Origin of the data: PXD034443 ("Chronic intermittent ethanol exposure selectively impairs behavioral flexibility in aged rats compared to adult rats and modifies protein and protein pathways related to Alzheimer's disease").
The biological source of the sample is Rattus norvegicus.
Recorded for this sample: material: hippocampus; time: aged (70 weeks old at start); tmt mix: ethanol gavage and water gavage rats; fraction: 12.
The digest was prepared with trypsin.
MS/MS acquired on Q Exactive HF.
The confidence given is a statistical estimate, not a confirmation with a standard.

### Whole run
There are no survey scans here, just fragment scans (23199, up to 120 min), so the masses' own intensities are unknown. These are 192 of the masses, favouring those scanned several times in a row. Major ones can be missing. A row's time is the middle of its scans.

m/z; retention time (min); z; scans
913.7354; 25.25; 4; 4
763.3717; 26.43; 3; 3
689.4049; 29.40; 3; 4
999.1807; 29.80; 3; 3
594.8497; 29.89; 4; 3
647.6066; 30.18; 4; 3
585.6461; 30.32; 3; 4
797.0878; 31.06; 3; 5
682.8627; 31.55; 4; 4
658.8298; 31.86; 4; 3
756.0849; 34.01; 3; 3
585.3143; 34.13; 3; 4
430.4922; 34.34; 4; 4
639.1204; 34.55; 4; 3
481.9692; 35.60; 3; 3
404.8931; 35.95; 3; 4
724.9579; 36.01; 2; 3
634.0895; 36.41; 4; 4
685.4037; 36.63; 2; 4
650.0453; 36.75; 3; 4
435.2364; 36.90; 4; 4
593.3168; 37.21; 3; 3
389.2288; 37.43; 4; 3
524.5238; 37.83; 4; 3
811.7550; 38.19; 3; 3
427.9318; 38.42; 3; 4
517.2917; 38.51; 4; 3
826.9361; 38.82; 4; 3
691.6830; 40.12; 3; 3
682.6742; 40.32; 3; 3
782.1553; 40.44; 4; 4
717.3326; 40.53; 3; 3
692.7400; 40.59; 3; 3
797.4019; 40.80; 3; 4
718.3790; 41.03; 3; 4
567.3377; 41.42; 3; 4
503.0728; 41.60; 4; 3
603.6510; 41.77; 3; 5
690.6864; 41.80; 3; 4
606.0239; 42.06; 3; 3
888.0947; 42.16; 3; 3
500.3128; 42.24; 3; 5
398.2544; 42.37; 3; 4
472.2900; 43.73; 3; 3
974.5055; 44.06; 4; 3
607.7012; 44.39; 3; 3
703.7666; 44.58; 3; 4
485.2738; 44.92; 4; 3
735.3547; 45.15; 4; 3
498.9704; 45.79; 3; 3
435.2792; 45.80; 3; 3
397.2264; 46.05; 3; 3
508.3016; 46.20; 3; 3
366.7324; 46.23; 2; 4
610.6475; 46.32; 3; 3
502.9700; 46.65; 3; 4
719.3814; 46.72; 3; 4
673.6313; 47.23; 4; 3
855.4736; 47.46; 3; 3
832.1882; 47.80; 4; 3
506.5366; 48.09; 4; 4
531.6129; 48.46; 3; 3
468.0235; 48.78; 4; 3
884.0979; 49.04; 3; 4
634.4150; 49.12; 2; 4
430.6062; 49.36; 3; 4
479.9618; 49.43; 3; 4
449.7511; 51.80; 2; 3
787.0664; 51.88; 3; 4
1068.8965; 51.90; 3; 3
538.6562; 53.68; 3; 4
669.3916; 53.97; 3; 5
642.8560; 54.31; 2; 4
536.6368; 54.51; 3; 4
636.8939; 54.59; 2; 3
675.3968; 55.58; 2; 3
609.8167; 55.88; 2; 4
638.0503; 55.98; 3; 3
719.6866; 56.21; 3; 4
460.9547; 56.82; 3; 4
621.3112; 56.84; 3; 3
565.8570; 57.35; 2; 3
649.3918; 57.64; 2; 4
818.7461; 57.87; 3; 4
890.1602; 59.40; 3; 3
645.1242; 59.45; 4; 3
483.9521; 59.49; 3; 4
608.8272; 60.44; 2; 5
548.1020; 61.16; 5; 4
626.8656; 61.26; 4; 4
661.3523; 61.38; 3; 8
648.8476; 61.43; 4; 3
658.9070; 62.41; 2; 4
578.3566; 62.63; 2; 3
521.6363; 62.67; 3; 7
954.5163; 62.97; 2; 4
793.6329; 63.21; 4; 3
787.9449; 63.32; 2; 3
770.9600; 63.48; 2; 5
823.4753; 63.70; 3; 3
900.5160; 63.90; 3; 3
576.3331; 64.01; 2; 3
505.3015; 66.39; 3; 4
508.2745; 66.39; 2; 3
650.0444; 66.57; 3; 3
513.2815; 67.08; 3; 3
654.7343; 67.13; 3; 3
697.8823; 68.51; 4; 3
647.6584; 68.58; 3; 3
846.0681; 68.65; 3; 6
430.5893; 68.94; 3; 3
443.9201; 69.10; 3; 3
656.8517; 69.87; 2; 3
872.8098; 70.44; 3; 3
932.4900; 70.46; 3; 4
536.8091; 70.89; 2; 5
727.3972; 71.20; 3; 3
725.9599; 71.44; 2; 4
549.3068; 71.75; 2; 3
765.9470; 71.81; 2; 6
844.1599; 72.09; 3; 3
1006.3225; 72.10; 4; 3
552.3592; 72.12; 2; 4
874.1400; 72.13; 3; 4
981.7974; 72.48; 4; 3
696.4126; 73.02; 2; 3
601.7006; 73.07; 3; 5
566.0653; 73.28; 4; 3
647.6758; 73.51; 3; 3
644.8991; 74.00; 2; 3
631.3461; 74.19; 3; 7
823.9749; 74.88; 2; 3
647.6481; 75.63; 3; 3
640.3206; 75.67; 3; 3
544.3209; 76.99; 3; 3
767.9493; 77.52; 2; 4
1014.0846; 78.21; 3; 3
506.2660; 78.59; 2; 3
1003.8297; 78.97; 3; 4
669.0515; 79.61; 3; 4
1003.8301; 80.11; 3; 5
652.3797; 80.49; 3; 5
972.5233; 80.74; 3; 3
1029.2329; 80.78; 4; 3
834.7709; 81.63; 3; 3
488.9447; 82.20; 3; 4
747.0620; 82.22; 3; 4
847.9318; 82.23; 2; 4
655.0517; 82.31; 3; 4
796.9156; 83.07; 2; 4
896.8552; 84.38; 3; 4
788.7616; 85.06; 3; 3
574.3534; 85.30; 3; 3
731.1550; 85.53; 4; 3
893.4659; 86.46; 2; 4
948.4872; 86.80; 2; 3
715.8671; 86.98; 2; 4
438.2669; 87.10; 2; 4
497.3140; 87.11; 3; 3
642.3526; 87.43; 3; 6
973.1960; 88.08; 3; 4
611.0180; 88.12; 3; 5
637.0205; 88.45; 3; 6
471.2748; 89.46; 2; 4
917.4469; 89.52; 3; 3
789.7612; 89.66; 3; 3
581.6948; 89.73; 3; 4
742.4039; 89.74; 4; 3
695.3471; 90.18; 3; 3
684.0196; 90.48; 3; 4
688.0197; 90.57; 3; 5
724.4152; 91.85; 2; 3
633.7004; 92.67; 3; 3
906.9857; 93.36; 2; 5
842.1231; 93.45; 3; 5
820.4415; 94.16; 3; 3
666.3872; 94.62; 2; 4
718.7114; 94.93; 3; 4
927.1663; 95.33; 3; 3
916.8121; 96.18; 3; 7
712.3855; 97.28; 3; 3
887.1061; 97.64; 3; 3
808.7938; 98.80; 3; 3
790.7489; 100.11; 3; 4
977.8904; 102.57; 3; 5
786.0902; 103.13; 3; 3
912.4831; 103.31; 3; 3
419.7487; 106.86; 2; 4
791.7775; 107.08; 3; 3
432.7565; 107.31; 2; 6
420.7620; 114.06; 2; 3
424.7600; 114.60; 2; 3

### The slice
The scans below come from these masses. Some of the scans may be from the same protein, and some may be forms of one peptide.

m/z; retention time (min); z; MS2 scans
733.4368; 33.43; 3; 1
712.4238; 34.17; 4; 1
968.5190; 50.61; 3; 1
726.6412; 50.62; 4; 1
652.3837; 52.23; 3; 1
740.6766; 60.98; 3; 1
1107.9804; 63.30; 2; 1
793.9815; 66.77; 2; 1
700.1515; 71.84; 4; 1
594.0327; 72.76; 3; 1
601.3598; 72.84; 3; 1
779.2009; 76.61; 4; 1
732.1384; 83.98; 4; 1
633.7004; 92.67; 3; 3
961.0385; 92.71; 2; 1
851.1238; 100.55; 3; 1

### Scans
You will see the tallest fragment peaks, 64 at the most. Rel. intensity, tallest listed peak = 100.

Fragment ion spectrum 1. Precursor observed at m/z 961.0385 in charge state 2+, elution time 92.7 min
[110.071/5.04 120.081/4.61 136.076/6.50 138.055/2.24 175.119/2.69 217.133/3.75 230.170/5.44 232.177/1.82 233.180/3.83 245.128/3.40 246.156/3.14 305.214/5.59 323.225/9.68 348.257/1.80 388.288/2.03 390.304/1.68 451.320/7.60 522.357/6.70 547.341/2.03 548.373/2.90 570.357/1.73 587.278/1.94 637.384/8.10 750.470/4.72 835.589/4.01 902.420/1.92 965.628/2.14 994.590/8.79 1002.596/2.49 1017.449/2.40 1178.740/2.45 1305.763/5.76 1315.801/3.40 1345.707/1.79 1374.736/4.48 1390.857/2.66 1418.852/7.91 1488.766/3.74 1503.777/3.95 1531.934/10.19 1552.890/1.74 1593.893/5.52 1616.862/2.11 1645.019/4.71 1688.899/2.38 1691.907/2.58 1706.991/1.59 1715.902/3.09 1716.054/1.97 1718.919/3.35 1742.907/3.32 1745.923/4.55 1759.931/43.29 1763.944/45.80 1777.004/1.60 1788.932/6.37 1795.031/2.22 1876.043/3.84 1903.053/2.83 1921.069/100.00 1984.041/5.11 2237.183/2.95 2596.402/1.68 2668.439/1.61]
Ranking: unknown

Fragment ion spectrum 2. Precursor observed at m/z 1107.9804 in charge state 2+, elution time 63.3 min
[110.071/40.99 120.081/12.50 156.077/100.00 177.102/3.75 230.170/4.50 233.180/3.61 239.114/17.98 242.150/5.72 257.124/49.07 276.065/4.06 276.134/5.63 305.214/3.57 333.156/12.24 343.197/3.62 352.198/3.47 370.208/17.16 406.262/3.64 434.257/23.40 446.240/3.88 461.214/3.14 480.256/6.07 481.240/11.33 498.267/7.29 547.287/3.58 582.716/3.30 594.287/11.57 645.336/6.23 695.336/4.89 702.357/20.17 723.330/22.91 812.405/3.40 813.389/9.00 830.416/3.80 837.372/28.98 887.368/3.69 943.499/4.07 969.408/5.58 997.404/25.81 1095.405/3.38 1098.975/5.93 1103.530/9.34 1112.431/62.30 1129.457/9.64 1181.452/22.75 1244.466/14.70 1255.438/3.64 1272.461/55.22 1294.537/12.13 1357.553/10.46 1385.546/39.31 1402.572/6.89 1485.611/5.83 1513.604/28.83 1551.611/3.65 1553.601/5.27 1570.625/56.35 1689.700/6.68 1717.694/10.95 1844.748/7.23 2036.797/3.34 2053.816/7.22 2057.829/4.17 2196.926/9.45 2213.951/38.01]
Ranking:
1. [+304.2071]-EC[+57.0215]ENC[+57.0215]DC[+57.0215]LQGFQLTH | very high
Annotated peaks: 110.07 -> immonium H | 120.08 -> immonium F | 156.08 -> y1 | 239.11 -> y2-18 | 242.15 -> internal-LQ | 257.12 -> y2 | 276.07 -> internal-C[+57.0215]D | 276.13 -> internal-FQ | 305.21 -> intact tag | 333.16 -> internal-QGF | 343.20 -> internal-QLT | 352.20 -> y3-18 | 370.21 -> y3 | 406.26 -> a1 | 434.26 -> b1 | 446.24 -> internal-LQGF | 461.21 -> internal-QGFQ | 480.26 -> y4-18 | 481.24 -> y4-17 | 498.27 -> y4 | 594.29 -> b2 | 645.34 -> y5 | 695.34 -> a3 | 702.36 -> y6 | 723.33 -> b3 | 812.41 -> y7-18 | 813.39 -> y7-17 | 830.42 -> y7 | 837.37 -> b4 | 943.50 -> y8 | 969.41 -> a5 | 997.40 -> b5 | 1095.41 -> b6-17 | 1098.98 -> precursor-18^2 | 1103.53 -> y9 | 1112.43 -> b6 | 1244.47 -> a7 | 1255.44 -> b7-17 | 1272.46 -> b7 | 1357.55 -> a8 | 1385.55 -> b8 | 1485.61 -> a9 | 1513.60 -> b9 | 1553.60 -> b10-17 | 1570.63 -> b10 | 1689.70 -> a11 | 1717.69 -> b11

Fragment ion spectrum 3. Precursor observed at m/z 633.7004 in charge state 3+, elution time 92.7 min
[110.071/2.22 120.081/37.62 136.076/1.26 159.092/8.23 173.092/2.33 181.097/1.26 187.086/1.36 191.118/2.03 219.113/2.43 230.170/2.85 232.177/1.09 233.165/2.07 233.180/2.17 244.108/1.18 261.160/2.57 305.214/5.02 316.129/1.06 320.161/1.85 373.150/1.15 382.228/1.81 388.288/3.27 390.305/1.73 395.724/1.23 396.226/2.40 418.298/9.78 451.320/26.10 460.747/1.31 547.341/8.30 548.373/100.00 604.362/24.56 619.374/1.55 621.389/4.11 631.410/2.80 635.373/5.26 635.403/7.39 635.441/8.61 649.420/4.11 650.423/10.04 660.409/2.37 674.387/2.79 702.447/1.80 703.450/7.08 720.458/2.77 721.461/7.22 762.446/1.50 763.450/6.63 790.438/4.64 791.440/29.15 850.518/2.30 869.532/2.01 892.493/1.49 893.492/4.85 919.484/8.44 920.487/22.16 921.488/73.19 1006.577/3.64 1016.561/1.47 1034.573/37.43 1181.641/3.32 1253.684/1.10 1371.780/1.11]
Ranking:
1. [+304.2071]-LEGWELFATPK[+304.2071] | very high
Annotated peaks: 120.08 -> immonium F | 159.09 -> immonium W | 173.09 -> internal-AT | 191.12 -> internal-FA-28 | 219.11 -> internal-FA | 233.17 -> internal-LF-28 | 244.11 -> internal-GW | 261.16 -> internal-LF | 305.21 -> intact tag | 316.13 -> internal-WE | 320.16 -> internal-FAT | 373.15 -> internal-EGW | 390.31 -> a1 | 418.30 -> b1 | 451.32 -> y1 | 547.34 -> b2 | 548.37 -> y2 | 604.36 -> b3 | 631.41 -> y3-18 | 649.42 -> y3 | 702.45 -> y4-18 | 720.46 -> y4 | 762.45 -> a4 | 790.44 -> b4 | 919.48 -> b5

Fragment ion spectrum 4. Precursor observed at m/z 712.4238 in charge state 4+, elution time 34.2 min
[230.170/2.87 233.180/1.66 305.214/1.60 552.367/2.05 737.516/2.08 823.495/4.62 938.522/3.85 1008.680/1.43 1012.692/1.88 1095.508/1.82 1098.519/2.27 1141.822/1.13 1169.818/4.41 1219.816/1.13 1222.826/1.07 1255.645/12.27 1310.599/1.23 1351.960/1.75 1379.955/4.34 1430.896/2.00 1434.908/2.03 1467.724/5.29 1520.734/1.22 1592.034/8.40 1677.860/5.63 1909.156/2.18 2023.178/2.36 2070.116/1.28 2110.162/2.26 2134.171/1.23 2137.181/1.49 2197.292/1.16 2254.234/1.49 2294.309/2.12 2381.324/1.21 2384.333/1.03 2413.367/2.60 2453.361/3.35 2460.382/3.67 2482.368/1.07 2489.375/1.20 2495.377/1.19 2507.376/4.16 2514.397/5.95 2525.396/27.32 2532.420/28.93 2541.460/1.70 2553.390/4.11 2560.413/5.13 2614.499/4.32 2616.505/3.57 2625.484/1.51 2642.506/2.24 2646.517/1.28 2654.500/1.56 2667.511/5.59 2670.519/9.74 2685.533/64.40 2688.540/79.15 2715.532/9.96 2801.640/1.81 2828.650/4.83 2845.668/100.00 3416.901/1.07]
Ranking:
1. [+304.2071]-K[+304.2071]K[+304.2071]PLPDTSEDRDTK[+304.2071] | high
Annotated peaks: 305.21 -> intact tag | 552.37 -> y2 | 737.52 -> b1 | 823.50 -> y4 | 938.52 -> y5 | 1141.82 -> a2 | 1169.82 -> b2 | 1255.65 -> y8 | 1351.96 -> a4 | 1379.96 -> b4 | 1467.72 -> y10 | 1592.03 -> b6 | 1677.86 -> y12 | 1909.16 -> b9 | 2110.16 -> y13

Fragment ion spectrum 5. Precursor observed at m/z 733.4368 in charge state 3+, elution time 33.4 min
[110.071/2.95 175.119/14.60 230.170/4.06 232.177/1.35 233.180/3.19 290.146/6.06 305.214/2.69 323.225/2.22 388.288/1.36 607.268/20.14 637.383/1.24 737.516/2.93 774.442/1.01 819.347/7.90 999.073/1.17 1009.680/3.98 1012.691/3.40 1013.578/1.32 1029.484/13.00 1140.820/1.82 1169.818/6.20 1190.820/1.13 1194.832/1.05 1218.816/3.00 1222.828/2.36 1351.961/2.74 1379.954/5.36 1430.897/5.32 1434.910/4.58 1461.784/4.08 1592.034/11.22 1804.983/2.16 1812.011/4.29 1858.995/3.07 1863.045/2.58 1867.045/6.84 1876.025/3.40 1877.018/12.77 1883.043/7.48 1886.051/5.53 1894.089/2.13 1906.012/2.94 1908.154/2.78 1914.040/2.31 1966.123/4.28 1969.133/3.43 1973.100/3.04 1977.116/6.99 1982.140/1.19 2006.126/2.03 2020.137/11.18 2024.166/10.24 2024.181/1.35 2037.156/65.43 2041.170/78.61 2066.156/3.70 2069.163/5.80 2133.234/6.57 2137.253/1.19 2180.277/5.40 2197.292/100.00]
Relative to scan 4, the neutral mass is about 648.38 Da lighter. Recurring here: scan 4's b1, b2, b4 and b6. Shifted by that mass: scan 4's y4 to 175.12 (y1 here), y5 to 290.15 (y2 here), y8 to 607.27 (y5 here), y10 to 819.35 (y7 here), y12 to 1029.48 (y9 here).
Ranking:
1. [+304.2071]-K[+304.2071]K[+304.2071]PLPDTSEDR | very high
Annotated peaks: 175.12 -> y1 | 290.15 -> y2 | 305.21 -> intact tag | 607.27 -> y5 | 737.52 -> b1 | 819.35 -> y7 | 1029.48 -> y9 | 1169.82 -> b2 | 1351.96 -> a4 | 1379.95 -> b4 | 1461.78 -> y10 | 1592.03 -> b6 | 2024.18 -> b10

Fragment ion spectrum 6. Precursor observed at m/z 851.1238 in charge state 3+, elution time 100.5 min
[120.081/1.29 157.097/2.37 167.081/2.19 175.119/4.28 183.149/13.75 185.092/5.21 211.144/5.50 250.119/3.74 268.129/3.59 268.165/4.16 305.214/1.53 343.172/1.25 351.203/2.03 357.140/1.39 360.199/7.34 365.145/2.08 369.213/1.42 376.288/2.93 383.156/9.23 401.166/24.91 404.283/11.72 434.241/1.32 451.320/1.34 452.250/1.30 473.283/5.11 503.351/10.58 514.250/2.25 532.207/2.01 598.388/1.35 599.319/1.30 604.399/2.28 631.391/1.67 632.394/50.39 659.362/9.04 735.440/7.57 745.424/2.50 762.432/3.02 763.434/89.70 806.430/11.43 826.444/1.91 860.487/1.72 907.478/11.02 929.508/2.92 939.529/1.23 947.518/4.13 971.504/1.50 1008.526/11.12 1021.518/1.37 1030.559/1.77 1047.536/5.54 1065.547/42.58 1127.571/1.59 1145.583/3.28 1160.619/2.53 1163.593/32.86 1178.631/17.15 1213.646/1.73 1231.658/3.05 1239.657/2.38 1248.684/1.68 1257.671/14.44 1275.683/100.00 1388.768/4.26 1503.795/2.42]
Ranking:
1. [+304.2071]-VVEMPSTDLPLGTTFWLGQR | very high
Annotated peaks: 120.08 -> immonium F | 157.10 -> internal-PS-28 | 167.08 -> internal-PS-18 | 175.12 -> y1 | 183.15 -> internal-LP-28 | 185.09 -> internal-PS | 211.14 -> internal-LP | 268.17 -> internal-PLG | 305.21 -> intact tag | 343.17 -> y3-17 | 360.20 -> y3 | 369.21 -> internal-PLGT | 376.29 -> a1 | 401.17 -> internal-PSTD | 404.28 -> b1 | 473.28 -> y4 | 503.35 -> b2 | 514.25 -> internal-PSTDL | 604.40 -> a3 | 632.39 -> b3 | 659.36 -> y5 | 735.44 -> a4 | 745.42 -> b4-18 | 763.43 -> b4 | 806.43 -> y6 | 860.49 -> b5 | 907.48 -> y7 | 929.51 -> b6-18 | 947.52 -> b6 | 1008.53 -> y8 | 1030.56 -> b7-18 | 1047.54 -> y9-18 | 1065.55 -> y9 | 1145.58 -> b8-18 | 1160.62 -> y10-18 | 1163.59 -> b8 | 1178.63 -> y10 | 1257.67 -> y11-18 | 1275.68 -> y11 | 1388.77 -> y12 | 1503.80 -> y13

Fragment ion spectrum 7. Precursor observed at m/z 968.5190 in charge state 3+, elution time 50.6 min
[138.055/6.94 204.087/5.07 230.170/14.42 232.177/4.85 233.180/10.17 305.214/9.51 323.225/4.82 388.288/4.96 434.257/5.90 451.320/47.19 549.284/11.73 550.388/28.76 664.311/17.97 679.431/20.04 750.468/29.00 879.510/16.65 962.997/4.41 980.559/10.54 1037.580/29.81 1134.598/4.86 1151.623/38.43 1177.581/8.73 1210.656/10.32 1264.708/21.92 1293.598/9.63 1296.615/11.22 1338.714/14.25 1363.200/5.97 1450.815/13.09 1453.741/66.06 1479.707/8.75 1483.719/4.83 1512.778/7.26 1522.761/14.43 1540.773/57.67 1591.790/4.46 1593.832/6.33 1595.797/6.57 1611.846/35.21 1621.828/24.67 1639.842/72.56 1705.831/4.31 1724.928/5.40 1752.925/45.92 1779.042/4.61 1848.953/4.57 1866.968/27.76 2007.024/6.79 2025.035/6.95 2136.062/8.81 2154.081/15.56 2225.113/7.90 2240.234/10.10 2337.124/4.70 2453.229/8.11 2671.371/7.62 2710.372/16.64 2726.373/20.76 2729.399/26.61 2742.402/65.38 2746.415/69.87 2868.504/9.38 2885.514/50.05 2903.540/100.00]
Ranking:
1. [+304.2071]-EDDK[+304.2071]NQDSVINGTEAEVK[+304.2071] | very high
Annotated peaks: 305.21 -> intact tag | 434.26 -> b1 | 451.32 -> y1 | 549.28 -> b2 | 550.39 -> y2 | 664.31 -> b3 | 679.43 -> y3 | 750.47 -> y4 | 879.51 -> y5 | 980.56 -> y6 | 1037.58 -> y7 | 1134.60 -> y8-17 | 1151.62 -> y8 | 1177.58 -> b16^2 | 1210.66 -> b5 | 1264.71 -> y9 | 1338.71 -> b6 | 1450.82 -> y11 | 1453.74 -> b7 | 1512.78 -> a8 | 1522.76 -> b8-18 | 1540.77 -> b8 | 1611.85 -> a9 | 1621.83 -> b9-18 | 1639.84 -> b9 | 1724.93 -> a10 | 1752.93 -> b10 | 1848.95 -> b11-18 | 1866.97 -> b11 | 2007.02 -> b13-18 | 2025.04 -> b13 | 2136.06 -> b14-18 | 2154.08 -> b14 | 2225.11 -> b15 | 2240.23 -> y15 | 2337.12 -> b16-17 | 2453.23 -> b17 | 2903.54 -> precursor

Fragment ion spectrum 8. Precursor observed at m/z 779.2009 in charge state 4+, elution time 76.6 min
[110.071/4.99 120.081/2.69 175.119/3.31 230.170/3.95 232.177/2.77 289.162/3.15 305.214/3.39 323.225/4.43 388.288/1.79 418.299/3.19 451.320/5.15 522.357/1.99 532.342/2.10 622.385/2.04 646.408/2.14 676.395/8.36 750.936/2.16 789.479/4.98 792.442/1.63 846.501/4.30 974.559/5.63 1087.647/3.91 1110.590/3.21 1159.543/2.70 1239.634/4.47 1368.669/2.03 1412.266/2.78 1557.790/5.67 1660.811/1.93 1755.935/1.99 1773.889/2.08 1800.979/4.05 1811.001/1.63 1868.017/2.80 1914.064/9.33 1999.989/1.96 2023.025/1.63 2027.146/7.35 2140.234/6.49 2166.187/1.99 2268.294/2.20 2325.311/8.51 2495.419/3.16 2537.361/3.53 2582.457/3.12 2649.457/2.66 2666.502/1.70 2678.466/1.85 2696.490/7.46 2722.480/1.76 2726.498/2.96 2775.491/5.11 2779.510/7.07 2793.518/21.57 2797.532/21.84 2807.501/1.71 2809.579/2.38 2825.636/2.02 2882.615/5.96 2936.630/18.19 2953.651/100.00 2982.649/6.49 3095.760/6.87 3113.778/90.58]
Ranking:
1. [+304.2071]-LNSGLGQLILK[+304.2071]EEMEK[+304.2071]ENR | very high
Annotated peaks: 175.12 -> y1 | 289.16 -> y2 | 305.21 -> intact tag | 418.30 -> b1 | 532.34 -> b2 | 676.40 -> b4 | 789.48 -> b5 | 846.50 -> b6 | 974.56 -> b7 | 1087.65 -> b8 | 1110.59 -> y6 | 1239.63 -> y7 | 1368.67 -> y8 | 1800.98 -> y9 | 1914.06 -> y10 | 2027.15 -> y11 | 2140.23 -> y12 | 2268.29 -> y13 | 2325.31 -> y14 | 2495.42 -> y16 | 2582.46 -> y17 | 2678.47 -> y18-18 | 2696.49 -> y18 | 2825.64 -> b17 | 3113.78 -> precursor

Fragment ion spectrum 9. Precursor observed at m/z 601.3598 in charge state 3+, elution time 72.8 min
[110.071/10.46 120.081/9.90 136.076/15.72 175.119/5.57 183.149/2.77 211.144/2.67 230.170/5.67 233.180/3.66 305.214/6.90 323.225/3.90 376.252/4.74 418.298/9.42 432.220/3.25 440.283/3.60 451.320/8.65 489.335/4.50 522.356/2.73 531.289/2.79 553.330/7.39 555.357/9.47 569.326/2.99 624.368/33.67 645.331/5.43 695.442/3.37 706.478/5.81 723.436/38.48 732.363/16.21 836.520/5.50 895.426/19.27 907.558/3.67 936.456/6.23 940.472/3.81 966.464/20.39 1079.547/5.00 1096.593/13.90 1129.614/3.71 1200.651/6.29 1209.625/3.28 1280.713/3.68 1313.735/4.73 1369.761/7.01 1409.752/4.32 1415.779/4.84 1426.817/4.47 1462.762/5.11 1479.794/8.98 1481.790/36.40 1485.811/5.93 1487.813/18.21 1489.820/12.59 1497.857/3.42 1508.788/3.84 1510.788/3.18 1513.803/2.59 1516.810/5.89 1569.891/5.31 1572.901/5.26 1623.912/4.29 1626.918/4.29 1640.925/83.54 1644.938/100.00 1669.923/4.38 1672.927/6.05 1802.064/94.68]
Ranking:
1. [+304.2071]-ALIASAGADALAK[+304.2071] with a sodium ion in place of a proton (+21.982 Da) (unlocalised) | low
Annotated peaks: 305.21 -> intact tag | 376.25 -> b1 | 451.32 -> y1 | 489.34 -> b2 | 522.36 -> y2 | 706.48 -> y4 | 1096.59 -> b9 | 1129.61 -> y9 | 1200.65 -> y10 | 1280.71 -> b11 | 1313.74 -> y11 | 1426.82 -> y12 | 1802.06 -> precursor

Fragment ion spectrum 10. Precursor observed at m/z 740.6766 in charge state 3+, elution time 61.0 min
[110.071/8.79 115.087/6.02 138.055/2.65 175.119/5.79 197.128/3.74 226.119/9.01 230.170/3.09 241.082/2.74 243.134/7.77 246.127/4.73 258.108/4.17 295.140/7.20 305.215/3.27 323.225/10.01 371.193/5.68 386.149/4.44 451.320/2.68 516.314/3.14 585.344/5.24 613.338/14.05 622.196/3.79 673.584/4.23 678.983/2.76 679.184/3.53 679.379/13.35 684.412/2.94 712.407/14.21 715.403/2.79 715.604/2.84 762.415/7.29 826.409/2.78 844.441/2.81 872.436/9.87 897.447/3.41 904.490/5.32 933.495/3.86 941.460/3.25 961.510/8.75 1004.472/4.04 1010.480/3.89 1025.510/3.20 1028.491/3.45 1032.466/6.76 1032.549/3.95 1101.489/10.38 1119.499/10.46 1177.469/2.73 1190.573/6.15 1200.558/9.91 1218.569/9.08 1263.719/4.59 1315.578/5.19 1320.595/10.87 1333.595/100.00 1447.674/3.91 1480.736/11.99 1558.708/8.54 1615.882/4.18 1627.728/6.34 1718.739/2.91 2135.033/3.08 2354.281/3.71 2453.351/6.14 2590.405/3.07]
Ranking:
1. [+304.2071]-NGHVC[+57.0215]C[+57.0215]SVDPQC[+57.0215]LQEL | very high
Annotated peaks: 110.07 -> immonium H | 226.12 -> internal-PQ | 243.13 -> y2-18 | 258.11 -> internal-QE | 305.22 -> intact tag | 371.19 -> y3-18 | 386.15 -> internal-PQC[+57.0215] | 585.34 -> a3 | 613.34 -> b3 | 684.41 -> a4 | 712.41 -> b4 | 844.44 -> a5 | 872.44 -> b5 | 1004.47 -> a6 | 1032.47 -> b6 | 1101.49 -> b7-18 | 1119.50 -> b7 | 1190.57 -> a8 | 1200.56 -> b8-18 | 1218.57 -> b8 | 1315.58 -> b9-18 | 1333.60 -> b9 | 1558.71 -> b11 | 1718.74 -> b12

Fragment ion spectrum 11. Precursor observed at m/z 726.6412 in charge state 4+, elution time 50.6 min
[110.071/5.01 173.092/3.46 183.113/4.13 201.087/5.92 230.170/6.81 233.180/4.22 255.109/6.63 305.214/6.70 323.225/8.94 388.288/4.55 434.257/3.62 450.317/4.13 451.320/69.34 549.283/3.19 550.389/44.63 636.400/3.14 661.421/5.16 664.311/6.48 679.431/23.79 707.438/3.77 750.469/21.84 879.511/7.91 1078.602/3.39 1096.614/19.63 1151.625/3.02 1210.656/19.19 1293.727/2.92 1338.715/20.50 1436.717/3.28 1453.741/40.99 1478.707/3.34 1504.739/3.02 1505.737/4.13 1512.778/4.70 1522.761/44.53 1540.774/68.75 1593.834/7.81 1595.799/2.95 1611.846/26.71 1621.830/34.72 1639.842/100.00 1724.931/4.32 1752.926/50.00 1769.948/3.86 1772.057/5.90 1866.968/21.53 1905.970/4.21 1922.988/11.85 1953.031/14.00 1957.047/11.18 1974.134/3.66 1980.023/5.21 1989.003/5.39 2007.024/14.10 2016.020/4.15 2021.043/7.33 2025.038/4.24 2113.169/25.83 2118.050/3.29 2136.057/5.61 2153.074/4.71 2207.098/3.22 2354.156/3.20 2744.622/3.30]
The same neutral mass as scan 7, at another charge and at about the same time. The peaks in common include scan 7's b11, b13, y1, y2, y3, y4, y5 and y8.
Ranking:
1. [+304.2071]-EDDK[+304.2071]NQDSVINGTEAEVK[+304.2071] | very high
Annotated peaks: 173.09 -> internal-EA-28 | 201.09 -> internal-EA | 305.21 -> intact tag | 434.26 -> b1 | 451.32 -> y1 | 549.28 -> b2 | 550.39 -> y2 | 661.42 -> y3-18 | 664.31 -> b3 | 679.43 -> y3 | 750.47 -> y4 | 879.51 -> y5 | 1078.60 -> b4-18 | 1096.61 -> b4 | 1151.63 -> y8 | 1210.66 -> b5 | 1338.72 -> b6 | 1436.72 -> b7-17 | 1453.74 -> b7 | 1512.78 -> a8 | 1522.76 -> b8-18 | 1540.77 -> b8 | 1611.85 -> a9 | 1621.83 -> b9-18 | 1639.84 -> b9 | 1724.93 -> a10 | 1752.93 -> b10 | 1866.97 -> b11 | 1905.97 -> b12-18 | 2007.02 -> b13-18 | 2025.04 -> b13 | 2136.06 -> b14-18 | 2207.10 -> b15-18 | 2354.16 -> b16

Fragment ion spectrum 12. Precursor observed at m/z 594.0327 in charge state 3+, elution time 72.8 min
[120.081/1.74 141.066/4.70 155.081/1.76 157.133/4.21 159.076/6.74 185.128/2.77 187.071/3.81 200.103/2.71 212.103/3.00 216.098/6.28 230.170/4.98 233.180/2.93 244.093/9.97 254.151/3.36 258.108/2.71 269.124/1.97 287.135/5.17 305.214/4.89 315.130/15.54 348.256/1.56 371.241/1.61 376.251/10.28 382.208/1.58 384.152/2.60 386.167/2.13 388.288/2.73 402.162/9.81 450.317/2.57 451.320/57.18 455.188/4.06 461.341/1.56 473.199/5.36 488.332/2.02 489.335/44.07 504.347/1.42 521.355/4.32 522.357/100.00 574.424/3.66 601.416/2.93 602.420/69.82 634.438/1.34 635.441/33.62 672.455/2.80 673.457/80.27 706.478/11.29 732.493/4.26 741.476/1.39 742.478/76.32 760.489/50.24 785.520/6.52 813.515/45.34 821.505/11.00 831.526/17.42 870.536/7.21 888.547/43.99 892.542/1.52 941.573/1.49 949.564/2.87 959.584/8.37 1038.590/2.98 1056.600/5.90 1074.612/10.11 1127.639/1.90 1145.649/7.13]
Ranking:
1. [+304.2071]-ALIASAGADALAK[+304.2071] | very high
Annotated peaks: 141.07 -> internal-AS-18 | 157.13 -> internal-IA-28 | 159.08 -> internal-AS | 185.13 -> internal-IA | 187.07 -> internal-AD | 200.10 -> internal-AGA | 216.10 -> internal-SAG | 244.09 -> internal-GAD | 258.11 -> internal-ADA | 287.14 -> internal-ASAG | 305.21 -> intact tag | 315.13 -> internal-AGAD | 348.26 -> a1 | 376.25 -> b1 | 451.32 -> y1 | 461.34 -> a2 | 489.34 -> b2 | 504.35 -> y2-18 | 522.36 -> y2 | 574.42 -> a3 | 602.42 -> b3 | 635.44 -> y3 | 673.46 -> b4 | 706.48 -> y4 | 732.49 -> a5 | 742.48 -> b5-18 | 760.49 -> b5 | 813.52 -> b6-18 | 821.51 -> y5 | 831.53 -> b6 | 870.54 -> b7-18 | 888.55 -> b7 | 892.54 -> y6 | 941.57 -> b8-18 | 949.56 -> y7 | 959.58 -> b8 | 1056.60 -> b9-18 | 1074.61 -> b9 | 1127.64 -> b10-18 | 1145.65 -> b10

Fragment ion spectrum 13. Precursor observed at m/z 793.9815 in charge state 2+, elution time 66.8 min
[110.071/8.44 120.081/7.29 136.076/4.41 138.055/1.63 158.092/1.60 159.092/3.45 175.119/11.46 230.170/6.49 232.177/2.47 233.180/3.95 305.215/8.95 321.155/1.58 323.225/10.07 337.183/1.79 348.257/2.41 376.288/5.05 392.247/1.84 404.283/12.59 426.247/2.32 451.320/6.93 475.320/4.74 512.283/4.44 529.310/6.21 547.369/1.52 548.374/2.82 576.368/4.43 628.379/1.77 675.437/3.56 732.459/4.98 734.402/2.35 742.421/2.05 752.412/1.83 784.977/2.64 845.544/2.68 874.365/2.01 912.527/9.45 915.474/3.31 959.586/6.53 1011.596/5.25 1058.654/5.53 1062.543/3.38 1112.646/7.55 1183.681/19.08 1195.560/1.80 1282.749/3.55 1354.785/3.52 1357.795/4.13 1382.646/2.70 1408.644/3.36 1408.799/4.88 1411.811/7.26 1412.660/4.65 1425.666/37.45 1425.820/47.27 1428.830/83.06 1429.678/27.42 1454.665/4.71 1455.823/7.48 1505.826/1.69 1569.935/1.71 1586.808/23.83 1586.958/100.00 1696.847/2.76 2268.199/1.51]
Ranking:
1. [+304.2071]-VATVGLNVPASVR | very high
Annotated peaks: 158.09 -> y1-17 | 175.12 -> y1 | 305.22 -> intact tag | 376.29 -> a1 | 404.28 -> b1 | 475.32 -> b2 | 512.28 -> y5-17 | 529.31 -> y5 | 548.37 -> a3 | 576.37 -> b3 | 628.38 -> y6 | 675.44 -> b4 | 732.46 -> b5 | 742.42 -> y7 | 784.98 -> precursor-18^2 | 845.54 -> b6 | 912.53 -> y9 | 959.59 -> b7 | 1011.60 -> y10 | 1058.65 -> b8 | 1112.65 -> y11 | 1183.68 -> y12 | 1586.96 -> precursor

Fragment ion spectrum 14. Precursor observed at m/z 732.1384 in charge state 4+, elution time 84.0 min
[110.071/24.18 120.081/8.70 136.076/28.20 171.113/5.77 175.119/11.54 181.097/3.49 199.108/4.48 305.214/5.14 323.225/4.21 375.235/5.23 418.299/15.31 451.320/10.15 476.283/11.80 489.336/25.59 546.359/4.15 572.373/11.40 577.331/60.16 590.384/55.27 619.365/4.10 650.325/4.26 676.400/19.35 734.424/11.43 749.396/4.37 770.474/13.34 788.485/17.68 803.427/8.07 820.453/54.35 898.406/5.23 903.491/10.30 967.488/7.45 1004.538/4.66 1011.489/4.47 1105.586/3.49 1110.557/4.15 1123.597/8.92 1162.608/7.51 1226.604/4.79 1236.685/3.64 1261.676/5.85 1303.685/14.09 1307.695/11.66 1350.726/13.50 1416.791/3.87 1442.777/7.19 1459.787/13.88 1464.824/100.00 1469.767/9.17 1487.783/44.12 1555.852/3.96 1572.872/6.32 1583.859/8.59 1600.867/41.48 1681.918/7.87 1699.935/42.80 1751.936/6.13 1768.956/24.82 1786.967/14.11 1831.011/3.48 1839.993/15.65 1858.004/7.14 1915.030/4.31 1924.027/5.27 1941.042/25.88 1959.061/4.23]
Ranking:
1. [+304.2071]-LATPTYGDLNHLVSATM[+15.9949]SGVTTSLR | very high
Annotated peaks: 110.07 -> immonium H | 136.08 -> immonium Y | 171.11 -> internal-TP-28 | 175.12 -> y1 | 181.10 -> internal-TP-18 | 199.11 -> internal-TP | 305.21 -> intact tag | 375.24 -> y3 | 418.30 -> b1 | 476.28 -> y4 | 489.34 -> b2 | 572.37 -> b3-18 | 577.33 -> y5 | 590.38 -> b3 | 676.40 -> y6 | 770.47 -> b5-18 | 788.49 -> b5 | 803.43 -> y8-17 | 820.45 -> y8 | 903.49 -> y9-64 | 967.49 -> y9 | 1004.54 -> y10-64 | 1105.59 -> b8-18 | 1123.60 -> b8 | 1162.61 -> y12-64 | 1226.60 -> y12 | 1236.69 -> b9 | 1261.68 -> y13-64 | 1350.73 -> b10 | 1459.79 -> a11 | 1469.77 -> b11-18 | 1487.78 -> b11 | 1572.87 -> a12 | 1600.87 -> b12 | 1681.92 -> b13-18 | 1699.94 -> b13 | 1768.96 -> b14-18 | 1786.97 -> b14 | 1839.99 -> b15-18 | 1858.00 -> b15 | 1941.04 -> b16-18 | 1959.06 -> b16

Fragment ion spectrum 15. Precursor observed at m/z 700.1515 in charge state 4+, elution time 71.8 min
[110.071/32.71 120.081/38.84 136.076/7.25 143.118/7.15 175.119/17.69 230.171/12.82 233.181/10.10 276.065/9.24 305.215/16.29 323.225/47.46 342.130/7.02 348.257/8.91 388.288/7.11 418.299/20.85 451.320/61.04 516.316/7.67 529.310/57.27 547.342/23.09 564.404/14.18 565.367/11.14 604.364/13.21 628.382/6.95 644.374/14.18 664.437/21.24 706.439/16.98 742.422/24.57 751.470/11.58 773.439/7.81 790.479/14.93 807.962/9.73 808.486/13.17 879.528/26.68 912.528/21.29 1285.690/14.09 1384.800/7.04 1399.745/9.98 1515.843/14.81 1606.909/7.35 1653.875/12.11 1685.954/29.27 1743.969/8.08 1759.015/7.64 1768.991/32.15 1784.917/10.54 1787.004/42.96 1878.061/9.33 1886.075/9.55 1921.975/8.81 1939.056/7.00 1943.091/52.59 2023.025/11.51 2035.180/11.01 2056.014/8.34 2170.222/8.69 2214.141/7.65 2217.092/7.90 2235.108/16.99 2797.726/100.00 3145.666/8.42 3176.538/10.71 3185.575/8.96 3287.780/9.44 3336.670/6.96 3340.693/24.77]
Relative to scan 13, this peptide measures about 1210.63 Da heavier. The peaks in common include scan 13's y1, y5, y6, y7 and y9. Moved by the same mass: that scan's b2 to 1685.95 (b14 here), b3 to 1787.00 (b15 here), b4 to 1886.08 (b16 here), b5 to 1943.09 (b17 here), b7 to 2170.22 (b19 here).
Ranking:
1. [+304.2071]-ESLSGQAATRPLVATVGLNVPASVR | high
Annotated peaks: 175.12 -> y1 | 305.22 -> intact tag | 529.31 -> y5 | 628.38 -> y6 | 742.42 -> y7 | 807.96 -> b13^2 | 912.53 -> y9 | 1515.84 -> b12 | 1685.95 -> b14 | 1759.02 -> a15 | 1768.99 -> b15-18 | 1787.00 -> b15 | 1886.08 -> b16 | 1943.09 -> b17 | 2170.22 -> b19

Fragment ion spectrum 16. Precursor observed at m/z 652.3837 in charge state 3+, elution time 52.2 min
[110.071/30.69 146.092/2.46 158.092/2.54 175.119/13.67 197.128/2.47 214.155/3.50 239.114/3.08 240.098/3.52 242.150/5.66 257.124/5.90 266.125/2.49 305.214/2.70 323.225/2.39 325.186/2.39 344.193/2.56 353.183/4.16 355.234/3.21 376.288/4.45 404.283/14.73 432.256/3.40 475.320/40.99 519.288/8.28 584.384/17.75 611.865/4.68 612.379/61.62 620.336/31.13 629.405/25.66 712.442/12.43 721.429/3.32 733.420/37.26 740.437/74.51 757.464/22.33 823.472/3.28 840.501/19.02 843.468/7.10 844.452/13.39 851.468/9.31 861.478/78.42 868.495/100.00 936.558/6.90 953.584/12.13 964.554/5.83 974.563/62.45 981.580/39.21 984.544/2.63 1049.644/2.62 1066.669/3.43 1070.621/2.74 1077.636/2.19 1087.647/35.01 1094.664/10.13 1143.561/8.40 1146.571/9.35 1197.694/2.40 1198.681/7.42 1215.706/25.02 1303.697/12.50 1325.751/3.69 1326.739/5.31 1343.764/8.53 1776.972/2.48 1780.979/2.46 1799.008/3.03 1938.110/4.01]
Ranking: unknown

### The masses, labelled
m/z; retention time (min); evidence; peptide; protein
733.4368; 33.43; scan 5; [+304.2071]-K[+304.2071]K[+304.2071]PLPDTSEDR; Strn
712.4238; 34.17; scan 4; [+304.2071]-K[+304.2071]K[+304.2071]PLPDTSEDRDTK[+304.2071]; Strn
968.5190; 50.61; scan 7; [+304.2071]-EDDK[+304.2071]NQDSVINGTEAEVK[+304.2071]; Strn
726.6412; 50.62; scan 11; [+304.2071]-EDDK[+304.2071]NQDSVINGTEAEVK[+304.2071]; Strn
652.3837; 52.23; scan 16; no label; -
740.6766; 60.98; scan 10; [+304.2071]-NGHVC[+57.0215]C[+57.0215]SVDPQC[+57.0215]LQEL; Nell2
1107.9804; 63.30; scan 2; [+304.2071]-EC[+57.0215]ENC[+57.0215]DC[+57.0215]LQGFQLTH; Tubb3
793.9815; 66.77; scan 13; [+304.2071]-VATVGLNVPASVR; Uqcrfs1
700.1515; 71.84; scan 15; [+304.2071]-ESLSGQAATRPLVATVGLNVPASVR; Uqcrfs1
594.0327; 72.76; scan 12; [+304.2071]-ALIASAGADALAK[+304.2071]; a variant or close relative of Strn
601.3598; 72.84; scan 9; [+304.2071]-ALIASAGADALAK[+304.2071] with a sodium ion in place of a proton (+21.982 Da) (unlocalised) (only a guess); a variant or close relative of Strn, if the peptide is right
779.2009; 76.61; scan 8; [+304.2071]-LNSGLGQLILK[+304.2071]EEMEK[+304.2071]ENR; Ablim1
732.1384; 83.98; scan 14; [+304.2071]-LATPTYGDLNHLVSATM[+15.9949]SGVTTSLR; Tubb3
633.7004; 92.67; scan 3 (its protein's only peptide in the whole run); [+304.2071]-LEGWELFATPK[+304.2071]; Ndufa11 (rests on one peptide)
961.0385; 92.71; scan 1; no label; -
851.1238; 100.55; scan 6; [+304.2071]-VVEMPSTDLPLGTTFWLGQR; Nell2

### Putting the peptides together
- Scans 2 and 14: 2 peptides of Tubulin beta-3 chain (Tubb3, Q4QRB4). These scans cover residues 123-137 and 217-241 of its 450 residues.
- Scans 4, 5, 7, 11 and 12: 4 peptides of Striatin (Strn, P70483) or of its close relatives. Scan 9 may belong here too.
- Scans 6 and 10: 2 peptides of Protein kinase C-binding protein NELL2 (Nell2, Q62918). These scans cover residues 178-197 and 804-819 of its 819 residues.
- Scans 13 and 15: 2 peptides of Cytochrome b-c1 complex subunit Rieske, mitochondrial (Uqcrfs1, P20788). These scans cover residues 53-77 of its 274 residues.